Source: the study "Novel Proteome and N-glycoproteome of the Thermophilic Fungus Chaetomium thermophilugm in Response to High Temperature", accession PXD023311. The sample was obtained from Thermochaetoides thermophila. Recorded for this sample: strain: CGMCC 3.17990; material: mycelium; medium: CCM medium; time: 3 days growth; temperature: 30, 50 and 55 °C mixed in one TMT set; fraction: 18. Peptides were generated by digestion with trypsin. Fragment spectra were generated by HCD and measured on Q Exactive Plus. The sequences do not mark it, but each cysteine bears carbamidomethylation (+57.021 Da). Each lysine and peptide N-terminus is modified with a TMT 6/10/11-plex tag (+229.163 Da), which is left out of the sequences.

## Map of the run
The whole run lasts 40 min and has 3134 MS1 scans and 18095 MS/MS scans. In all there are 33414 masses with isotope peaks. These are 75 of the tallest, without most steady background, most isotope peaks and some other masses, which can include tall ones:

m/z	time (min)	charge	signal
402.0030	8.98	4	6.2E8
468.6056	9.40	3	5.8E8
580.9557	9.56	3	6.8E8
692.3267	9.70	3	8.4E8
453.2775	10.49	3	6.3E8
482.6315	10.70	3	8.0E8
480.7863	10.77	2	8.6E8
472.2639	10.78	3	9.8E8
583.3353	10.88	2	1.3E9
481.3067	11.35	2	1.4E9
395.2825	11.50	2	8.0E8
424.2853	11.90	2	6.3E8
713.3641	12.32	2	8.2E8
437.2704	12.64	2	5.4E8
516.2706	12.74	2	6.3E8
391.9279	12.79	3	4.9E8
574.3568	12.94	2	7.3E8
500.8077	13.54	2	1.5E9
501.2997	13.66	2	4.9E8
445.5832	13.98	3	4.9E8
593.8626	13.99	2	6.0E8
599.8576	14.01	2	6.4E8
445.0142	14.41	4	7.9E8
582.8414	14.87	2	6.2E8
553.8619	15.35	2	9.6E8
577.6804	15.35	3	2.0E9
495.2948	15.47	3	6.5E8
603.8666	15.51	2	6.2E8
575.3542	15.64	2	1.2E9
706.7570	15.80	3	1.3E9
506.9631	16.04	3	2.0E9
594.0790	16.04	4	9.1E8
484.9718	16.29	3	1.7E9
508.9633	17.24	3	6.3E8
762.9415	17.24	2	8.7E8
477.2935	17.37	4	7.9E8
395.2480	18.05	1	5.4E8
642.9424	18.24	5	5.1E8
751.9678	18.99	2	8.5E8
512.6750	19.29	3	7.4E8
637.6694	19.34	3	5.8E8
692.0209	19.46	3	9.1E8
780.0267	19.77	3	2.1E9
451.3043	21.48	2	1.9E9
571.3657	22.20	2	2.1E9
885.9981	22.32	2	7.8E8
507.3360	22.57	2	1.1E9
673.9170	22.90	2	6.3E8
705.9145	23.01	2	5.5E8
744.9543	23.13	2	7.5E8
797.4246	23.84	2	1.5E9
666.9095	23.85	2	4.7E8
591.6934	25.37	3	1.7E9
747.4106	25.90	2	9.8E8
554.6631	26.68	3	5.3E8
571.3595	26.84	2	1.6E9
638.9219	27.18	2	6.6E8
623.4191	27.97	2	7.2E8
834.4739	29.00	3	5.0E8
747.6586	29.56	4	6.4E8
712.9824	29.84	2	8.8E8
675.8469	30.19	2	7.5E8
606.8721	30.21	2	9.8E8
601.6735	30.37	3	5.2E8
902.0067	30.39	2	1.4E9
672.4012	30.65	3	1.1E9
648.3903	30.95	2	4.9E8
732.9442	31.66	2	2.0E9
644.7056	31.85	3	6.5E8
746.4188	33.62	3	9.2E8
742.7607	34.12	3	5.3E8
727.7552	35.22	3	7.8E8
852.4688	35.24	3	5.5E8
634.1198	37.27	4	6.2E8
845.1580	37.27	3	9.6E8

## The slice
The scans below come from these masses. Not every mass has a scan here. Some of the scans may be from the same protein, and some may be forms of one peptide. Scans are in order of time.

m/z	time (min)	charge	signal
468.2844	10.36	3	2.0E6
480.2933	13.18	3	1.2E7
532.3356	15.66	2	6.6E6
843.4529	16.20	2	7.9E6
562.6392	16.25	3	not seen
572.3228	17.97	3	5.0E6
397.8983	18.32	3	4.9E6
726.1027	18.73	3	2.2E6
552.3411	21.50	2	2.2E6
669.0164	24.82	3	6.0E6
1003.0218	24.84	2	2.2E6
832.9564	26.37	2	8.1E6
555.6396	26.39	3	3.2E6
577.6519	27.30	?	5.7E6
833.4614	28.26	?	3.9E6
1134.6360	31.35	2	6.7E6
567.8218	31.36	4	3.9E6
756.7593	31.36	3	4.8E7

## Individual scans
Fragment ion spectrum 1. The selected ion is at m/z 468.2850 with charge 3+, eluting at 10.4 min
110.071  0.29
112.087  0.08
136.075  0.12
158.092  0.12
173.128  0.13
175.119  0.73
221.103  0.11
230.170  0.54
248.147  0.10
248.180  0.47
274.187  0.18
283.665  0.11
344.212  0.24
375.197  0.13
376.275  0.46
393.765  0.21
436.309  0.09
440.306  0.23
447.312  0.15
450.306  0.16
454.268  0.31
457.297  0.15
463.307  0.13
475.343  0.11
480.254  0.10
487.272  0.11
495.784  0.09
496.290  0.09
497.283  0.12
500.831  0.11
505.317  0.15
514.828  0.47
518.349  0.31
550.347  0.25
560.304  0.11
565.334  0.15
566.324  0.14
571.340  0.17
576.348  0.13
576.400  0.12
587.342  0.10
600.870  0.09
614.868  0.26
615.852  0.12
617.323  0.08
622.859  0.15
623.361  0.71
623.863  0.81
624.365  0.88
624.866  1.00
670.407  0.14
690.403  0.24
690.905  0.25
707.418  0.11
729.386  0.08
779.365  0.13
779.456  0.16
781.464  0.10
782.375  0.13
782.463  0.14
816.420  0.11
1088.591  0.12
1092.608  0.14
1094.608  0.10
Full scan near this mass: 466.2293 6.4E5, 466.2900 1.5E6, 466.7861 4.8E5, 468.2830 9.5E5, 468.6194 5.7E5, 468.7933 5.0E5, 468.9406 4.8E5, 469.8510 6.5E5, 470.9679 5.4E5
Match: KAQLEAER
Probability: 0.99
Annotation: 175.119 [y1]; 230.170 [intact tag]; 514.828 [b5^2+]; 614.868 [b7^2+]; 550.347 [b6^2+]; 393.765 [b3^2+]; 450.306 [b4^2+]; 375.197 [y3]; 158.092 [y1-NH3]; 816.420 [y7]; 617.323 [y5]; 112.087 [immonium R-NH3]

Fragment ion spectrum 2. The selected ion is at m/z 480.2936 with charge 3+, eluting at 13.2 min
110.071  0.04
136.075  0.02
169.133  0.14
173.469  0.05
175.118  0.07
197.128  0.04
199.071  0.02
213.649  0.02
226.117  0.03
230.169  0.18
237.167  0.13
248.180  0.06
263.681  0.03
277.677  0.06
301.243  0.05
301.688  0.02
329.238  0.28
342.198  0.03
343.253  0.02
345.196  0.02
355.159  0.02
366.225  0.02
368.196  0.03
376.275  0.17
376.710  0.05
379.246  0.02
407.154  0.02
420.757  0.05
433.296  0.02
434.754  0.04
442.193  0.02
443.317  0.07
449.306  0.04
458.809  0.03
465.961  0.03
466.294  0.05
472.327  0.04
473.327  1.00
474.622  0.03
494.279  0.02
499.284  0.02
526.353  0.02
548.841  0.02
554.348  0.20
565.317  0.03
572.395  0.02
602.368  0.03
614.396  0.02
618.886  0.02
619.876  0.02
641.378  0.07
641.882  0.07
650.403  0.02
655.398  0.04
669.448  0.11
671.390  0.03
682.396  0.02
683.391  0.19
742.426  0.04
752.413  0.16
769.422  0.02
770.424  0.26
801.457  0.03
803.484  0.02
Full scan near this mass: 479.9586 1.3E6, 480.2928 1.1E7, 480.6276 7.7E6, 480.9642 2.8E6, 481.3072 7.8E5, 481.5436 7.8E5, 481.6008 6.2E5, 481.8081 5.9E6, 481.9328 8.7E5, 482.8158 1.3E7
Match: VPQESPVPK
Probability: 0.99
Annotation: 473.327 [y2]; 329.238 [b1]; 770.424 [b5]; 554.348 [b3]; 683.391 [b4]; 230.169 [intact tag]; 376.275 [y1]; 752.413 [b5-H2O]; 169.133 [int(PV-CO)]; 237.167 [y2^2+]; 669.448 [y4]; 301.243 [a1]; 742.426 [a5]; 434.754 [y6-NH3^2+]; 197.128 [int(PV)]; 655.398 [a4]; 474.622 [prec-NH3^3+]; 226.117 [int(PQ)]; 355.159 [int(PQE)]; 526.353 [a3]; 572.395 [y3]; 442.193 [int(PQES)]

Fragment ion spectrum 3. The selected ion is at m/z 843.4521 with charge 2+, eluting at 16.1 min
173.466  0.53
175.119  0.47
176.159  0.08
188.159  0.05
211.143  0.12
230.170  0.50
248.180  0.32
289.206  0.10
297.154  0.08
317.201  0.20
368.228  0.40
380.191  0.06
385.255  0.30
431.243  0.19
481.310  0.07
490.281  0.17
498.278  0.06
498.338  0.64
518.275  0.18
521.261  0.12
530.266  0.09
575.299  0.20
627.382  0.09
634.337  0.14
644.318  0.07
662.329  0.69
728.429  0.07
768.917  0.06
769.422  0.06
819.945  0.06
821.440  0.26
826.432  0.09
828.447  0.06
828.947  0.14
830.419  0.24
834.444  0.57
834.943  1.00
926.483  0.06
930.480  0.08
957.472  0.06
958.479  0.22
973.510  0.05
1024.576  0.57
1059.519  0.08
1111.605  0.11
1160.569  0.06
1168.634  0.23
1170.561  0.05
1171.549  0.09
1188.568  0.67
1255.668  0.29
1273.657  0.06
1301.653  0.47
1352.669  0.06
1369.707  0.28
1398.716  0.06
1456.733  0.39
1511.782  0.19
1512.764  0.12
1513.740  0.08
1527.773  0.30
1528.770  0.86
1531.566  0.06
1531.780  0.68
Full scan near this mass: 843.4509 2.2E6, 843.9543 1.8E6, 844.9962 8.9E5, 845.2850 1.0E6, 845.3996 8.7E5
Match: SNSGSPAQTELPLR
Probability: 0.99
Annotation: 834.943 [prec-NH3^2+]; 662.329 [b5]; 1188.568 [b10]; 498.338 [y4]; 834.444 [prec-H2O^2+]; 1024.576 [y9]; 230.170 [intact tag]; 1301.653 [b11]; 175.119 [y1]; 368.228 [y3-NH3]; 385.255 [y3]; 1255.668 [y12]; 1369.707 [y13]; 830.419 [b7]; 1168.634 [y11]; 958.479 [b8]; 575.299 [b4]; 317.201 [b1]; 431.243 [b2]; 1511.782 [b13]; 518.275 [b3]; 490.281 [a3]; 634.337 [a5]; 211.143 [int(LP)]; 1111.605 [y10]; 289.206 [a1]; 627.382 [y5]; 1171.549 [b10-NH3]; 297.154 [int(PAQ)]; 1059.519 [b9]; 930.480 [a8]; 728.429 [y6]; 644.318 [b5-H2O]; 481.310 [y4-NH3]; 1160.569 [a10]; 1273.657 [a11]; 1352.669 [y13-NH3]; 1398.716 [b12]; 1170.561 [b10-H2O]

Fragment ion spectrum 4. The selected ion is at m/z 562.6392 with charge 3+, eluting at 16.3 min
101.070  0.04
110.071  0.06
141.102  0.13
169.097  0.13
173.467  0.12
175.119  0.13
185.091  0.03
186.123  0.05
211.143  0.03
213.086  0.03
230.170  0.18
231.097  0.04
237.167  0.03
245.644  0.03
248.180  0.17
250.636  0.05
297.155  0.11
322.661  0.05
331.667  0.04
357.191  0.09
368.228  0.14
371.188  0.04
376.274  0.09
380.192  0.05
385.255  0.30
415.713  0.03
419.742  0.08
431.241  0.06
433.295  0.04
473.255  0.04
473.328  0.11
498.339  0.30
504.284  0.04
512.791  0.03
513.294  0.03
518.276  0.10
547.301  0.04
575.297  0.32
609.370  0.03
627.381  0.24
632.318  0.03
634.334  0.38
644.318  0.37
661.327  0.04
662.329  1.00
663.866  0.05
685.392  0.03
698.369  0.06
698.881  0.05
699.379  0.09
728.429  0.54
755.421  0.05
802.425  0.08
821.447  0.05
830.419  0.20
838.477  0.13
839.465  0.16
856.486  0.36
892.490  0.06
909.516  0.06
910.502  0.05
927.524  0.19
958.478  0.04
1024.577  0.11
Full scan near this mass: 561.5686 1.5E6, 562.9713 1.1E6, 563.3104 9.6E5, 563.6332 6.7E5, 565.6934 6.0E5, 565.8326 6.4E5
The same neutral mass as scan 3, at another charge and at about the same time. The peaks in common include scan 3's b7, b8, y1, y3, y4, y5, y6 and y9.
Match: SNSGSPAQTELPLR
Probability: 0.99
Annotation: 662.329 [b5]; 728.429 [y6]; 634.334 [a5]; 644.318 [b5-H2O]; 856.486 [y7]; 575.297 [b4]; 498.339 [y4]; 385.255 [y3]; 627.381 [y5]; 830.419 [b7]; 927.524 [y8]; 230.170 [intact tag]; 839.465 [y7-NH3]; 368.228 [y3-NH3]; 169.097 [int(PA)]; 175.119 [y1]; 141.102 [int(PA-CO)]; 838.477 [y7-H2O]; 1024.577 [y9]; 297.155 [int(PAQ)]; 518.276 [b3]; 802.425 [a7]; 419.742 [y7-H2O^2+]; 909.516 [y8-H2O]; 431.241 [b2]; 910.502 [y8-NH3]; 101.070 [immonium Q]; 504.284 [y9-NH3^2+]; 958.478 [b8]; 231.097 [int(TE)]; 547.301 [y10-H2O^2+]; 513.294 [y9^2+ 13C]; 185.091 [int(SP)]; 512.791 [y9^2+]; 609.370 [y5-H2O]; 211.143 [int(LP)]; 213.086 [int(TE-H2O)]

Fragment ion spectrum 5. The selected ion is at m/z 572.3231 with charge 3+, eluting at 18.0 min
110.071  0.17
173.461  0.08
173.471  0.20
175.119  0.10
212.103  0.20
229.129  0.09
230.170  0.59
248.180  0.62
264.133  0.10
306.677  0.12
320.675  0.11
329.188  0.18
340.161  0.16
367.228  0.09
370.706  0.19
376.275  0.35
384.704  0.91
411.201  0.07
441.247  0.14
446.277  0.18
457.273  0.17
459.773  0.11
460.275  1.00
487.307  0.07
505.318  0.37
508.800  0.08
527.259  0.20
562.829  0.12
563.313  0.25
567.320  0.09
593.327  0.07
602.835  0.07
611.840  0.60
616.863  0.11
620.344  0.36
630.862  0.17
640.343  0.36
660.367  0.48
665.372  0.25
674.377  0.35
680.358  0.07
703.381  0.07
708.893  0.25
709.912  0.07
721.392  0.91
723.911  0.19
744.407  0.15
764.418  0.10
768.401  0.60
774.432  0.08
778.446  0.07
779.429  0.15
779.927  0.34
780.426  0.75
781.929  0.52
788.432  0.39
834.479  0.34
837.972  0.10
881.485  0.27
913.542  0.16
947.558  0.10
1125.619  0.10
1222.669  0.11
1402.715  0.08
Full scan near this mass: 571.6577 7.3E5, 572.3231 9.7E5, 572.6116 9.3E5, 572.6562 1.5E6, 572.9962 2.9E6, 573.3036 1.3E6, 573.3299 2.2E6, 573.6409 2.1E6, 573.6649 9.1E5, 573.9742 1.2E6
Match: HCLQIITDEK
Probability: 0.99
Annotation: 384.704 [b4^2+]; 721.392 [y4]; 768.401 [b4]; 230.170 [intact tag]; 505.318 [y2]; 620.344 [y3]; 640.343 [b3]; 376.275 [y1]; 834.479 [y5]; 881.485 [b5]; 527.259 [b2]; 110.071 [immonium H]; 441.247 [b5^2+]; 320.675 [b3^2+]; 264.133 [b2^2+]; 947.558 [y6]; 367.228 [b1]; 487.307 [y2-H2O]; 703.381 [y4-H2O]

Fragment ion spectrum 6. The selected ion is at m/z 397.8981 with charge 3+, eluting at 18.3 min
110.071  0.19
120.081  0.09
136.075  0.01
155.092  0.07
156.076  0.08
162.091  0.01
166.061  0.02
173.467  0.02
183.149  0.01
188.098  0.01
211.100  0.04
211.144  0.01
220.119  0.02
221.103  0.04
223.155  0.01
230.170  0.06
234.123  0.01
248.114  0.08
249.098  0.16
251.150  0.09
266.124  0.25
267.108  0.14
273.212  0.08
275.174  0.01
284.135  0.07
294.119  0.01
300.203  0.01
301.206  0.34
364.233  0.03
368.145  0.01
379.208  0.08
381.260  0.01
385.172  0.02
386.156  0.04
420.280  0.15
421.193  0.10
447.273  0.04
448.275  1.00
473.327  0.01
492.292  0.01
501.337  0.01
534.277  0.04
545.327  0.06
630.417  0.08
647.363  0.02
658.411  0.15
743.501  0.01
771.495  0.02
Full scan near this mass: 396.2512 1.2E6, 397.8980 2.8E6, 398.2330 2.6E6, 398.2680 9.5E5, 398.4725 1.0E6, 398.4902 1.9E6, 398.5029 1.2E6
Match: AFPLIHQH
Probability: 0.99
Annotation: 448.275 [b2]; 301.206 [b1]; 266.124 [y2-H2O]; 110.071 [immonium H]; 658.411 [b4]; 420.280 [a2]; 267.108 [y2-NH3]; 421.193 [y3]; 251.150 [int(IH)]; 120.081 [immonium F]; 630.417 [a4]; 379.208 [int(IHQ)]; 156.076 [y1]; 273.212 [a1]; 284.135 [y2]; 230.170 [intact tag]; 545.327 [b3]; 534.277 [y4]; 211.100 [y3^2+]; 364.233 [int(LIH)]; 771.495 [b5]; 647.363 [y5]; 183.149 [int(PL-CO)]; 211.144 [int(PL)]; 743.501 [a5]; 223.155 [int(IH-CO)]; 492.292 [int(LIHQ)]

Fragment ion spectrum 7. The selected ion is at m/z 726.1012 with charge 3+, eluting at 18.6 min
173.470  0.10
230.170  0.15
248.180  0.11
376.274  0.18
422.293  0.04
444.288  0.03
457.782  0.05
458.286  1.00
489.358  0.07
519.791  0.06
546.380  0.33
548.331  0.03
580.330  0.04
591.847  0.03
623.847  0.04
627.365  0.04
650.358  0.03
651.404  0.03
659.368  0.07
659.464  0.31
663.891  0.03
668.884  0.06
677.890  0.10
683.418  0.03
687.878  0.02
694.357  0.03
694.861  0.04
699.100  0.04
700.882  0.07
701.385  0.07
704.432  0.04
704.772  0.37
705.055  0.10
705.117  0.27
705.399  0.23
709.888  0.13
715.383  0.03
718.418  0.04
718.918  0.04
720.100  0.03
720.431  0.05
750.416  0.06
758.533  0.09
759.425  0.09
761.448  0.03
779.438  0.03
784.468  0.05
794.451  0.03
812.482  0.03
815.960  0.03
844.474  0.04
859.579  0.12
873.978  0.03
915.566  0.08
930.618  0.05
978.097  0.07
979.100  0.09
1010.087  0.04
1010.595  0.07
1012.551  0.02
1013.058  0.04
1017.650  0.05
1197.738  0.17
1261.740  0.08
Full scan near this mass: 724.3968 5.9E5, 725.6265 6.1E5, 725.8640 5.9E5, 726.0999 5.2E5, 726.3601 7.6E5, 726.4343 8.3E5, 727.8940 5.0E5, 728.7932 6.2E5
Match: VKNDPM[Oxidation]SATVIGIK
Probability: 0.99
Annotation: 458.286 [b4^2+]; 704.772 [prec-CH4SO^3+]; 546.380 [y3]; 659.464 [y4]; 376.274 [y1]; 1197.738 [y10-CH4SO]; 230.170 [intact tag]; 709.888 [b9^2+]; 859.579 [y6]; 758.533 [y5]; 759.425 [b10^2+]; 1261.740 [y10]; 915.566 [b4]; 659.368 [b8^2+]; 701.385 [b9-H2O^2+ 13C]; 700.882 [b9-H2O^2+]; 489.358 [y2]; 750.416 [b10-H2O^2+]; 720.431 [prec-NH3^3+]; 1017.650 [y8]; 930.618 [y7]; 623.847 [b7^2+]; 844.474 [b12^2+]; 580.330 [b6^2+]; 815.960 [b11^2+]; 650.358 [b8-H2O^2+]; 720.100 [prec-H2O^3+]

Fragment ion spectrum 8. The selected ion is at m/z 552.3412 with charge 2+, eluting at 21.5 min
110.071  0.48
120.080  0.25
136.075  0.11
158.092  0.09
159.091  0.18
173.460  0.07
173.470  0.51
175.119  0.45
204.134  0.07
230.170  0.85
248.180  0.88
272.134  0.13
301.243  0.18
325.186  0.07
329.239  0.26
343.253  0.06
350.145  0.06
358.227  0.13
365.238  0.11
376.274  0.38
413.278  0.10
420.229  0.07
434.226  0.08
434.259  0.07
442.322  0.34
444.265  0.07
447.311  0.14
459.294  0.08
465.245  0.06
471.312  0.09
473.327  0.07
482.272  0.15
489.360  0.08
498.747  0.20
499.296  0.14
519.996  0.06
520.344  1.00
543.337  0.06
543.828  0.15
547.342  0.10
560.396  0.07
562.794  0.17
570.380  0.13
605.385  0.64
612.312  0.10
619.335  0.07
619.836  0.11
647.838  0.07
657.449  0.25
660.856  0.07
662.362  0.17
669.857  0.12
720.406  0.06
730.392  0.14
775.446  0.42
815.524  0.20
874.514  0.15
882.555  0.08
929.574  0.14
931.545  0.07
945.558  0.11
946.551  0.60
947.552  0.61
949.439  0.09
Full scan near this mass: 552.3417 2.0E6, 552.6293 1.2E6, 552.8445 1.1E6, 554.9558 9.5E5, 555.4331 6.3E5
Match: LVQVLM[Oxidation]R
Probability: 0.35
Competing matches: another sequence or form 0.65
Annotation: 520.344 [prec-CH4SO^2+]; 230.170 [intact tag]; 175.119 [y1]; 442.322 [b2]; 662.362 [y5]; 543.828 [prec-NH3^2+]; 929.574 [b6]; 570.380 [b3]; 158.092 [y1-NH3]; 343.253 [b1]; 543.337 [prec-H2O^2+]

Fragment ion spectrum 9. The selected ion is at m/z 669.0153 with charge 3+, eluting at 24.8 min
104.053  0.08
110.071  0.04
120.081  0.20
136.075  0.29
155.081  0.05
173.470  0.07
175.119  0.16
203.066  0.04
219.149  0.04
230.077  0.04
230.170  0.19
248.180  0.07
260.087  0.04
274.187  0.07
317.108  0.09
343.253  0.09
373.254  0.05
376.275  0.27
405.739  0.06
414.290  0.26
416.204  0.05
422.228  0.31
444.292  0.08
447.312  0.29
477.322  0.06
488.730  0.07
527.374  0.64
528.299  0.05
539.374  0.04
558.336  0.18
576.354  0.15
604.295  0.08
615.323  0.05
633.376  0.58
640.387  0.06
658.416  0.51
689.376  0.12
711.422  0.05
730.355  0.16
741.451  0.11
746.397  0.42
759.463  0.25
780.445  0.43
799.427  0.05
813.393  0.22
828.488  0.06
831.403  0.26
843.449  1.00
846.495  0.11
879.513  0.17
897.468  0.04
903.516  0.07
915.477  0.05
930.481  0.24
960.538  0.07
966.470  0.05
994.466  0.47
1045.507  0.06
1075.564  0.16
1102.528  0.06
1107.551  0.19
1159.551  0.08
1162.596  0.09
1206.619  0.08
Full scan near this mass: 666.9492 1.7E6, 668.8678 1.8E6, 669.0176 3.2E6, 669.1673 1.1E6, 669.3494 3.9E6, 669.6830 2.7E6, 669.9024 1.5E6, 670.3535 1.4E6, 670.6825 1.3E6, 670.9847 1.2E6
Match: IAIMTSGGDSPGMNAVVR
Probability: 0.99
Annotation: 843.449 [y8]; 527.374 [b3]; 658.416 [b4]; 746.397 [y7]; 422.228 [y8^2+]; 414.290 [b2]; 759.463 [b5]; 930.481 [y9]; 230.170 [intact tag]; 558.336 [y5]; 1075.564 [b9]; 175.119 [y1]; 689.376 [y6]; 846.495 [b6]; 741.451 [b5-H2O]; 343.253 [b1]; 1162.596 [b10]; 317.108 [int(SGGD)]; 104.053 [immonium M]; 1159.551 [y12]; 444.292 [y4]; 960.538 [b8]; 274.187 [y2]; 903.516 [b7]; 1102.528 [y11]; 828.488 [b6-H2O]; 1045.507 [y10]; 155.081 [int(PG)]; 373.254 [y3]; 203.066 [int(DS)]; 230.077 [int(GGD)]; 260.087 [int(GDS)]

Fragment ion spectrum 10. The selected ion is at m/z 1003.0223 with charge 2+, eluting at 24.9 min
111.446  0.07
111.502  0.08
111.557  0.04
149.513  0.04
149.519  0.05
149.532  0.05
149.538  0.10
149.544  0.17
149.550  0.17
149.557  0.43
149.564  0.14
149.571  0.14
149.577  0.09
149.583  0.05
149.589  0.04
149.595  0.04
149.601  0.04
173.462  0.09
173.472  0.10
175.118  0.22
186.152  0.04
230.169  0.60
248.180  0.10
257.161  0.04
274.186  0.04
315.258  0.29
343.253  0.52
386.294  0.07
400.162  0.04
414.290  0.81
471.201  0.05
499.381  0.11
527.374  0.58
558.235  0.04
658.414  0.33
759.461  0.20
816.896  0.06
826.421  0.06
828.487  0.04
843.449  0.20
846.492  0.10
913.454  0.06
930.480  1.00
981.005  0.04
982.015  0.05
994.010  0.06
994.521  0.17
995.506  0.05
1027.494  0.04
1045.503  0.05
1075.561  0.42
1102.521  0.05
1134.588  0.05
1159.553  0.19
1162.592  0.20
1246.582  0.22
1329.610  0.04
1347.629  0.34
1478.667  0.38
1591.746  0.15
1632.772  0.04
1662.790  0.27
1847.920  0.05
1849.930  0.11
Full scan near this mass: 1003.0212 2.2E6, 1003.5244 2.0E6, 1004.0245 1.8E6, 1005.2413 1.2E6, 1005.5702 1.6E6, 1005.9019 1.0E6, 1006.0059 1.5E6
The same neutral mass as scan 9, at another charge and at about the same time. Recurring here: that scan's b10, y1, y2, y8, y9, y10, y11 and y12.
Match: IAIMTSGGDSPGMNAVVR
Probability: 0.99
Annotation: 930.480 [y9]; 414.290 [b2]; 230.169 [intact tag]; 527.374 [b3]; 343.253 [b1]; 1075.561 [b9]; 1478.667 [y15]; 1347.629 [y14]; 658.414 [b4]; 315.258 [a1]; 1662.790 [y17]; 1246.582 [y13]; 175.118 [y1]; 759.461 [b5]; 1162.592 [b10]; 843.449 [y8]; 1159.553 [y12]; 1591.746 [y16]; 499.381 [a3]; 846.492 [b6]; 386.294 [a2]; 826.421 [y8-NH3]; 913.454 [y9-NH3]; 994.010 [prec-H2O^2+]; 1045.503 [y10]; 1102.521 [y11]; 471.201 [int(PGMNA)]; 257.161 [y2-NH3]; 1632.772 [b15]; 828.487 [b6-H2O]; 1329.610 [y14-H2O]; 274.186 [y2]; 1027.494 [y10-H2O]; 400.162 [int(PGMN)]

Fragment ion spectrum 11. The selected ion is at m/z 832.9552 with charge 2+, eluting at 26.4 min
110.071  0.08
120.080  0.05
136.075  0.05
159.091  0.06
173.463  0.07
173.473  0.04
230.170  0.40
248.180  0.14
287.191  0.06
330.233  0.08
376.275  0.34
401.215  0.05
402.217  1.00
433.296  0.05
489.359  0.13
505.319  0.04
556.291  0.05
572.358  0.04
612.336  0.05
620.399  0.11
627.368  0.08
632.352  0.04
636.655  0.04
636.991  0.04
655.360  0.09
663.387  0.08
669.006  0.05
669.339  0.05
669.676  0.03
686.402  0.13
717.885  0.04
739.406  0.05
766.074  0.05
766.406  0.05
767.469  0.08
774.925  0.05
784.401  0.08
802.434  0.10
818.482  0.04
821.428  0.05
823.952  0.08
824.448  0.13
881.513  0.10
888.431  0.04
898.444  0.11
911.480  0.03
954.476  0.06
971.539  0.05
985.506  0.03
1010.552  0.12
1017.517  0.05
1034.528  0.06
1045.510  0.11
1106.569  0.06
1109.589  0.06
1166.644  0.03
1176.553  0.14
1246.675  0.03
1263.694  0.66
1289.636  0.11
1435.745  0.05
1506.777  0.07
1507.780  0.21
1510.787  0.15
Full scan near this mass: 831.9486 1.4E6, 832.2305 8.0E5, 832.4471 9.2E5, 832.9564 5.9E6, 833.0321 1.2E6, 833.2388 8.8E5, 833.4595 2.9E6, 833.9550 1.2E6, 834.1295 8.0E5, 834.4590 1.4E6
Match: GDPGVENFMIK
Probability: 0.99
Annotation: 402.217 [b2]; 1263.694 [y9]; 230.170 [intact tag]; 376.275 [y1]; 1176.553 [b9]; 824.448 [prec-NH3^2+]; 489.359 [y2]; 1010.552 [y6]; 1045.510 [b8]; 898.444 [b7]; 1289.636 [b10]; 620.399 [y3]; 881.513 [y5]; 655.360 [b5]; 784.401 [b6]; 823.952 [prec-H2O^2+]; 767.469 [y4]; 627.368 [a5]; 287.191 [b1]; 1017.517 [a8]; 120.080 [immonium F]; 556.291 [b4]; 632.352 [y9^2+]; 1166.644 [y8]; 1246.675 [y9-NH3]

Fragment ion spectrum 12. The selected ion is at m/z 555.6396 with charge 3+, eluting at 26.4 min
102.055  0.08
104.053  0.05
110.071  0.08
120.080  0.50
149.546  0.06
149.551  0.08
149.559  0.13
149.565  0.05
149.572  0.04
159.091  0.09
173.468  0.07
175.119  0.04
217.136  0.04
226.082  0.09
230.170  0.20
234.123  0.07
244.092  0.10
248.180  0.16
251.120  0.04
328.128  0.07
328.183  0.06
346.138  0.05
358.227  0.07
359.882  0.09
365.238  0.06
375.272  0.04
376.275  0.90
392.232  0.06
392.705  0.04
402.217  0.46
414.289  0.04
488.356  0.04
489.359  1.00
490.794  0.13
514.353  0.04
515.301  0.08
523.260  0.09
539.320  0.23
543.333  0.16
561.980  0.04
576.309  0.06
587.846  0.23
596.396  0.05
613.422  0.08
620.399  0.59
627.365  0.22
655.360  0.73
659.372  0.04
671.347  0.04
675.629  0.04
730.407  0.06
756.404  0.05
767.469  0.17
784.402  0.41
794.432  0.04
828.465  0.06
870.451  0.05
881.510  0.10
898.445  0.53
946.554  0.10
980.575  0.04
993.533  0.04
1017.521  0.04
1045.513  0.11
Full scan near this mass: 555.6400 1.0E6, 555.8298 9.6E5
The same neutral mass as scan 11, in a different charge state and at about the same time. Recurring here: scan 11's b6, b7, b8, y1, y2, y3, y4 and y5.
Match: GDPGVENFMIK
Probability: 0.99
Annotation: 489.359 [y2]; 376.275 [y1]; 655.360 [b5]; 620.399 [y3]; 898.445 [b7]; 120.080 [immonium F]; 402.217 [b2]; 784.402 [b6]; 627.365 [a5]; 230.170 [intact tag]; 767.469 [y4]; 1045.513 [b8]; 881.510 [y5]; 244.092 [int(EN)]; 226.082 [int(EN-H2O)]; 102.055 [immonium E]; 756.404 [a6]; 104.053 [immonium M]; 870.451 [a7]; 1017.521 [a8]; 993.533 [y6-NH3]

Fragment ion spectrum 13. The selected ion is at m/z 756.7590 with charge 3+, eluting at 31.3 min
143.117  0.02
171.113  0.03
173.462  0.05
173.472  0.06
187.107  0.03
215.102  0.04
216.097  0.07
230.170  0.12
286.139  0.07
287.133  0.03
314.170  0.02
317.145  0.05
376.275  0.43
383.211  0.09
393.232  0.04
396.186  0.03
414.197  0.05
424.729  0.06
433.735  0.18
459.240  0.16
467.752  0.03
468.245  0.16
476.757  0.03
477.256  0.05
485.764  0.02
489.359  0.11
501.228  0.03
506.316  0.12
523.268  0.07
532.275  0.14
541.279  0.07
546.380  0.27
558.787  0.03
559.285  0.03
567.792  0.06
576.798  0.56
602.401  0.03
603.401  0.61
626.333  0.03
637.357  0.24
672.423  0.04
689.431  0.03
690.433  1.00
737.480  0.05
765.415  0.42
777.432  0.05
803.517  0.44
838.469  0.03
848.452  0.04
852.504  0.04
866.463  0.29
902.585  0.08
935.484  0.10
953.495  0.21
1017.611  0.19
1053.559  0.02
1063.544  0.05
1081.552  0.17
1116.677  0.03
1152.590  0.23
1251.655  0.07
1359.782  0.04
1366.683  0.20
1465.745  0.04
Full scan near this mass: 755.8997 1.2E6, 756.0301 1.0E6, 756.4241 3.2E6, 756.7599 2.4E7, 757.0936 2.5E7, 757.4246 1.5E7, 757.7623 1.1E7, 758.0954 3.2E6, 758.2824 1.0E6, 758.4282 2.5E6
Match: YLMQTSQAVDVISGGIK
Probability: 0.99
Annotation: 690.433 [y5]; 603.401 [y4]; 803.517 [y6]; 376.275 [y1]; 765.415 [b4]; 866.463 [b5]; 546.380 [y3]; 637.357 [b3]; 1152.590 [b8]; 953.495 [b6]; 1366.683 [b10]; 1017.611 [y8]; 1081.552 [b7]; 506.316 [b2]; 230.170 [intact tag]; 489.359 [y2]; 935.484 [b6-H2O]; 902.585 [y7]; 286.139 [int(AVD)]; 216.097 [int(SQ)]; 1251.655 [b9]; 1063.544 [b7-H2O]; 414.197 [int(QAVD)]; 317.145 [int(QTS)]; 1465.745 [b11]; 393.232 [b1]; 848.452 [b5-H2O]; 672.423 [y5-H2O]; 215.102 [int(VD)]; 1116.677 [y9]; 187.107 [int(VD-CO)]; 838.469 [a5]; 171.113 [int(AV)]; 287.133 [int(SQA)]; 1053.559 [a7]; 143.117 [int(AV-CO)]; 314.170 [int(VDV)]

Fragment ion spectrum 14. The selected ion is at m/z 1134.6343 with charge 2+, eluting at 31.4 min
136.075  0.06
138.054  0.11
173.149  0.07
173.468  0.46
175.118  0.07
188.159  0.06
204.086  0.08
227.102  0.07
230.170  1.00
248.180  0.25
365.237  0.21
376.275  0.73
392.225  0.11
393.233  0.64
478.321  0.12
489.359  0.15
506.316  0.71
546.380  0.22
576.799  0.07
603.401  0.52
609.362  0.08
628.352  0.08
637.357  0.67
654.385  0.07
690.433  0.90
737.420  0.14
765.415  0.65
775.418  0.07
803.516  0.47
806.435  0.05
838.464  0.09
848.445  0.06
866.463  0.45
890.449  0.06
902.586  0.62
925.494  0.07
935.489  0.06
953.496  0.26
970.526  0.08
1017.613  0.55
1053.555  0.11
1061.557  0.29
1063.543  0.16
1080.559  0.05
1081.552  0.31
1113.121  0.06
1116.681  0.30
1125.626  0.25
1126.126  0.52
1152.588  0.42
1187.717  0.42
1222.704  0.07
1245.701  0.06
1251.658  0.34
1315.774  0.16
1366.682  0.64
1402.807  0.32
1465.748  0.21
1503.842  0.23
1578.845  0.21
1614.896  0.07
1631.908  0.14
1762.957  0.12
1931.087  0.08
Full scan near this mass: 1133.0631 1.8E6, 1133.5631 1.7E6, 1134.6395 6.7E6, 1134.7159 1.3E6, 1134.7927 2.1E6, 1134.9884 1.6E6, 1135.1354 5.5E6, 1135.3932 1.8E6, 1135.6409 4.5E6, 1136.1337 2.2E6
Same neutral mass as scan 13, in a different charge state and at about the same time. The peaks in common include that scan's y2, y3, y4, y5, y6, y7, y8 and y9.
Match: YLMQTSQAVDVISGGIK
Probability: 0.99
Annotation: 230.170 [intact tag]; 690.433 [y5]; 376.275 [y1]; 506.316 [b2]; 637.357 [b3]; 765.415 [b4]; 1366.682 [b10]; 393.233 [b1]; 902.586 [y7]; 1017.613 [y8]; 1126.126 [prec-NH3^2+]; 603.401 [y4]; 803.516 [y6]; 866.463 [b5]; 1152.588 [b8]; 1187.717 [y10]; 1251.658 [b9]; 1402.807 [y12]; 1081.552 [b7]; 1116.681 [y9]; 953.496 [b6]; 1125.626 [prec-H2O^2+]; 1503.842 [y13]; 546.380 [y3]; 1465.748 [b11]; 1578.845 [b12]; 365.237 [a1]; 1315.774 [y11]; 1063.543 [b7-H2O]; 489.359 [y2]; 1631.908 [y14]; 737.420 [a4]; 478.321 [a2]; 1762.957 [y15]; 1053.555 [a7]; 838.464 [a5]; 609.362 [a3]; 1614.896 [y14-NH3]; 925.494 [a6]; 935.489 [b6-H2O]; 848.445 [b5-H2O]; 136.075 [immonium Y]

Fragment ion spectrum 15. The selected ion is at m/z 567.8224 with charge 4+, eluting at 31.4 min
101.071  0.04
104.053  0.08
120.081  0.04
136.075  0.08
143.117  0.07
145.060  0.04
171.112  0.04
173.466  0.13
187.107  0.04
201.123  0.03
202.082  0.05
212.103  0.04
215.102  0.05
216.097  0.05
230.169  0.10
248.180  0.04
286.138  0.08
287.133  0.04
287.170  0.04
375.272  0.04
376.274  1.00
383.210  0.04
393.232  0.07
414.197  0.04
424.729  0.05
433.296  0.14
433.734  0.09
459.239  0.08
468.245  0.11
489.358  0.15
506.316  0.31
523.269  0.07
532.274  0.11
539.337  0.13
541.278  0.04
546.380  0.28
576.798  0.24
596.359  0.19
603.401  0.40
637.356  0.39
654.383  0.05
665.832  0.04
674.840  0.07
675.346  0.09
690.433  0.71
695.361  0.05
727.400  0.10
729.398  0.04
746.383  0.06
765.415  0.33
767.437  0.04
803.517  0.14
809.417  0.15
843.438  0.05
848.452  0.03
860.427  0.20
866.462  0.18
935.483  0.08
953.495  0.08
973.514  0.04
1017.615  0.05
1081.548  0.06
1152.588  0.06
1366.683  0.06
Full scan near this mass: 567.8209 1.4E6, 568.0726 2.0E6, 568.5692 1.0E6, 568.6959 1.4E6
The same neutral mass as scan 13, at another charge and at about the same time. Recurring here: scan 13's b10, y1, y2, y3, y4, y5, y6 and y8.
Match: YLMQTSQAVDVISGGIK
Probability: 0.99
Annotation: 376.274 [y1]; 690.433 [y5]; 603.401 [y4]; 637.356 [b3]; 765.415 [b4]; 506.316 [b2]; 546.380 [y3]; 866.462 [b5]; 489.358 [y2]; 803.517 [y6]; 230.169 [intact tag]; 935.483 [b6-H2O]; 136.075 [immonium Y]; 953.495 [b6]; 104.053 [immonium M]; 286.138 [int(AVD)]; 393.232 [b1]; 143.117 [int(AV-CO)]; 1366.683 [b10]; 1152.588 [b8]; 1081.548 [b7]; 1017.615 [y8]; 216.097 [int(SQ)]; 215.102 [int(VD)]; 202.082 [int(SGG)]; 414.197 [int(QAVD)]; 287.133 [int(SQA)]; 101.071 [immonium Q]; 171.112 [int(AV)]; 145.060 [int(SG)]; 187.107 [int(VD-CO)]; 848.452 [b5-H2O]; 201.123 [int(IS)]
Probably mixed in: QWMANIMYGK (3+), giving 433.296 [y2]; 596.359 [y3]; 675.346 [b3]; 727.400 [y4]; 746.383 [b4]; 860.427 [b5]; 973.514 [b6]

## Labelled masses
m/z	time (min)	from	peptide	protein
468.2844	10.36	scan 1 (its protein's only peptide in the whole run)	KAQLEAER	Putative pre-mRNA splicing protein (G0S847) (rests on one peptide)
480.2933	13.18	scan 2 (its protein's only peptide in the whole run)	VPQESPVPK	Uncharacterized protein (G0S9G5) (rests on one peptide)
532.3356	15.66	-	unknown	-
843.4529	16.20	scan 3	SNSGSPAQTELPLR	Uncharacterized protein (G0S360)
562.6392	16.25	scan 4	SNSGSPAQTELPLR	Uncharacterized protein (G0S360)
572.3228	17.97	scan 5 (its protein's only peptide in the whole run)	HCLQIITDEK	PH domain-containing protein (G0SFK0) (rests on one peptide)
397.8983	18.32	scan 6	AFPLIHQH	Peptidase M20 dimerisation domain-containing protein (G0S4V5)
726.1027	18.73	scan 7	VKNDPM[Oxidation]SATVIGIK	ATP-dependent 6-phosphofructokinase (G0S1R4)
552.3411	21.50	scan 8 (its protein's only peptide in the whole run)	LVQVLM[Oxidation]R (only a guess)	Protein HGH1 homolog (G0S5J3), if the peptide is right (rests on one peptide)
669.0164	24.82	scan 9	IAIMTSGGDSPGMNAVVR	ATP-dependent 6-phosphofructokinase (G0S1R4)
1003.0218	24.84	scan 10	IAIMTSGGDSPGMNAVVR	ATP-dependent 6-phosphofructokinase (G0S1R4)
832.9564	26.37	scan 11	GDPGVENFMIK	Uncharacterized protein (G0S360)
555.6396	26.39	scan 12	GDPGVENFMIK	Uncharacterized protein (G0S360)
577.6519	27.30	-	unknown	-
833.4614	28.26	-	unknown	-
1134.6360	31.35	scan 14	YLMQTSQAVDVISGGIK	Peptidase M20 dimerisation domain-containing protein (G0S4V5)
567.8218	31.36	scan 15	YLMQTSQAVDVISGGIK	Peptidase M20 dimerisation domain-containing protein (G0S4V5)
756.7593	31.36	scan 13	YLMQTSQAVDVISGGIK	Peptidase M20 dimerisation domain-containing protein (G0S4V5)

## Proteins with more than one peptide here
- Scans 3, 4, 11 and 12: 2 peptides of Uncharacterized protein (CTHT_0019780, G0S360, Chaetomium thermophilum). These scans cover residues 508-518 and 804-817 of its 1003 residues.
- Scans 6, 13, 14 and 15: 2 peptides of Peptidase M20 dimerisation domain-containing protein (CTHT_0031810, G0S4V5, Chaetomium thermophilum). These scans cover residues 143-150 and 405-421 of its 589 residues.
- Scans 7, 9 and 10: 2 peptides of ATP-dependent 6-phosphofructokinase (CTHT_0014530, G0S1R4, Chaetomium thermophilum). These scans cover residues 158-175 and 856-869 of its 936 residues.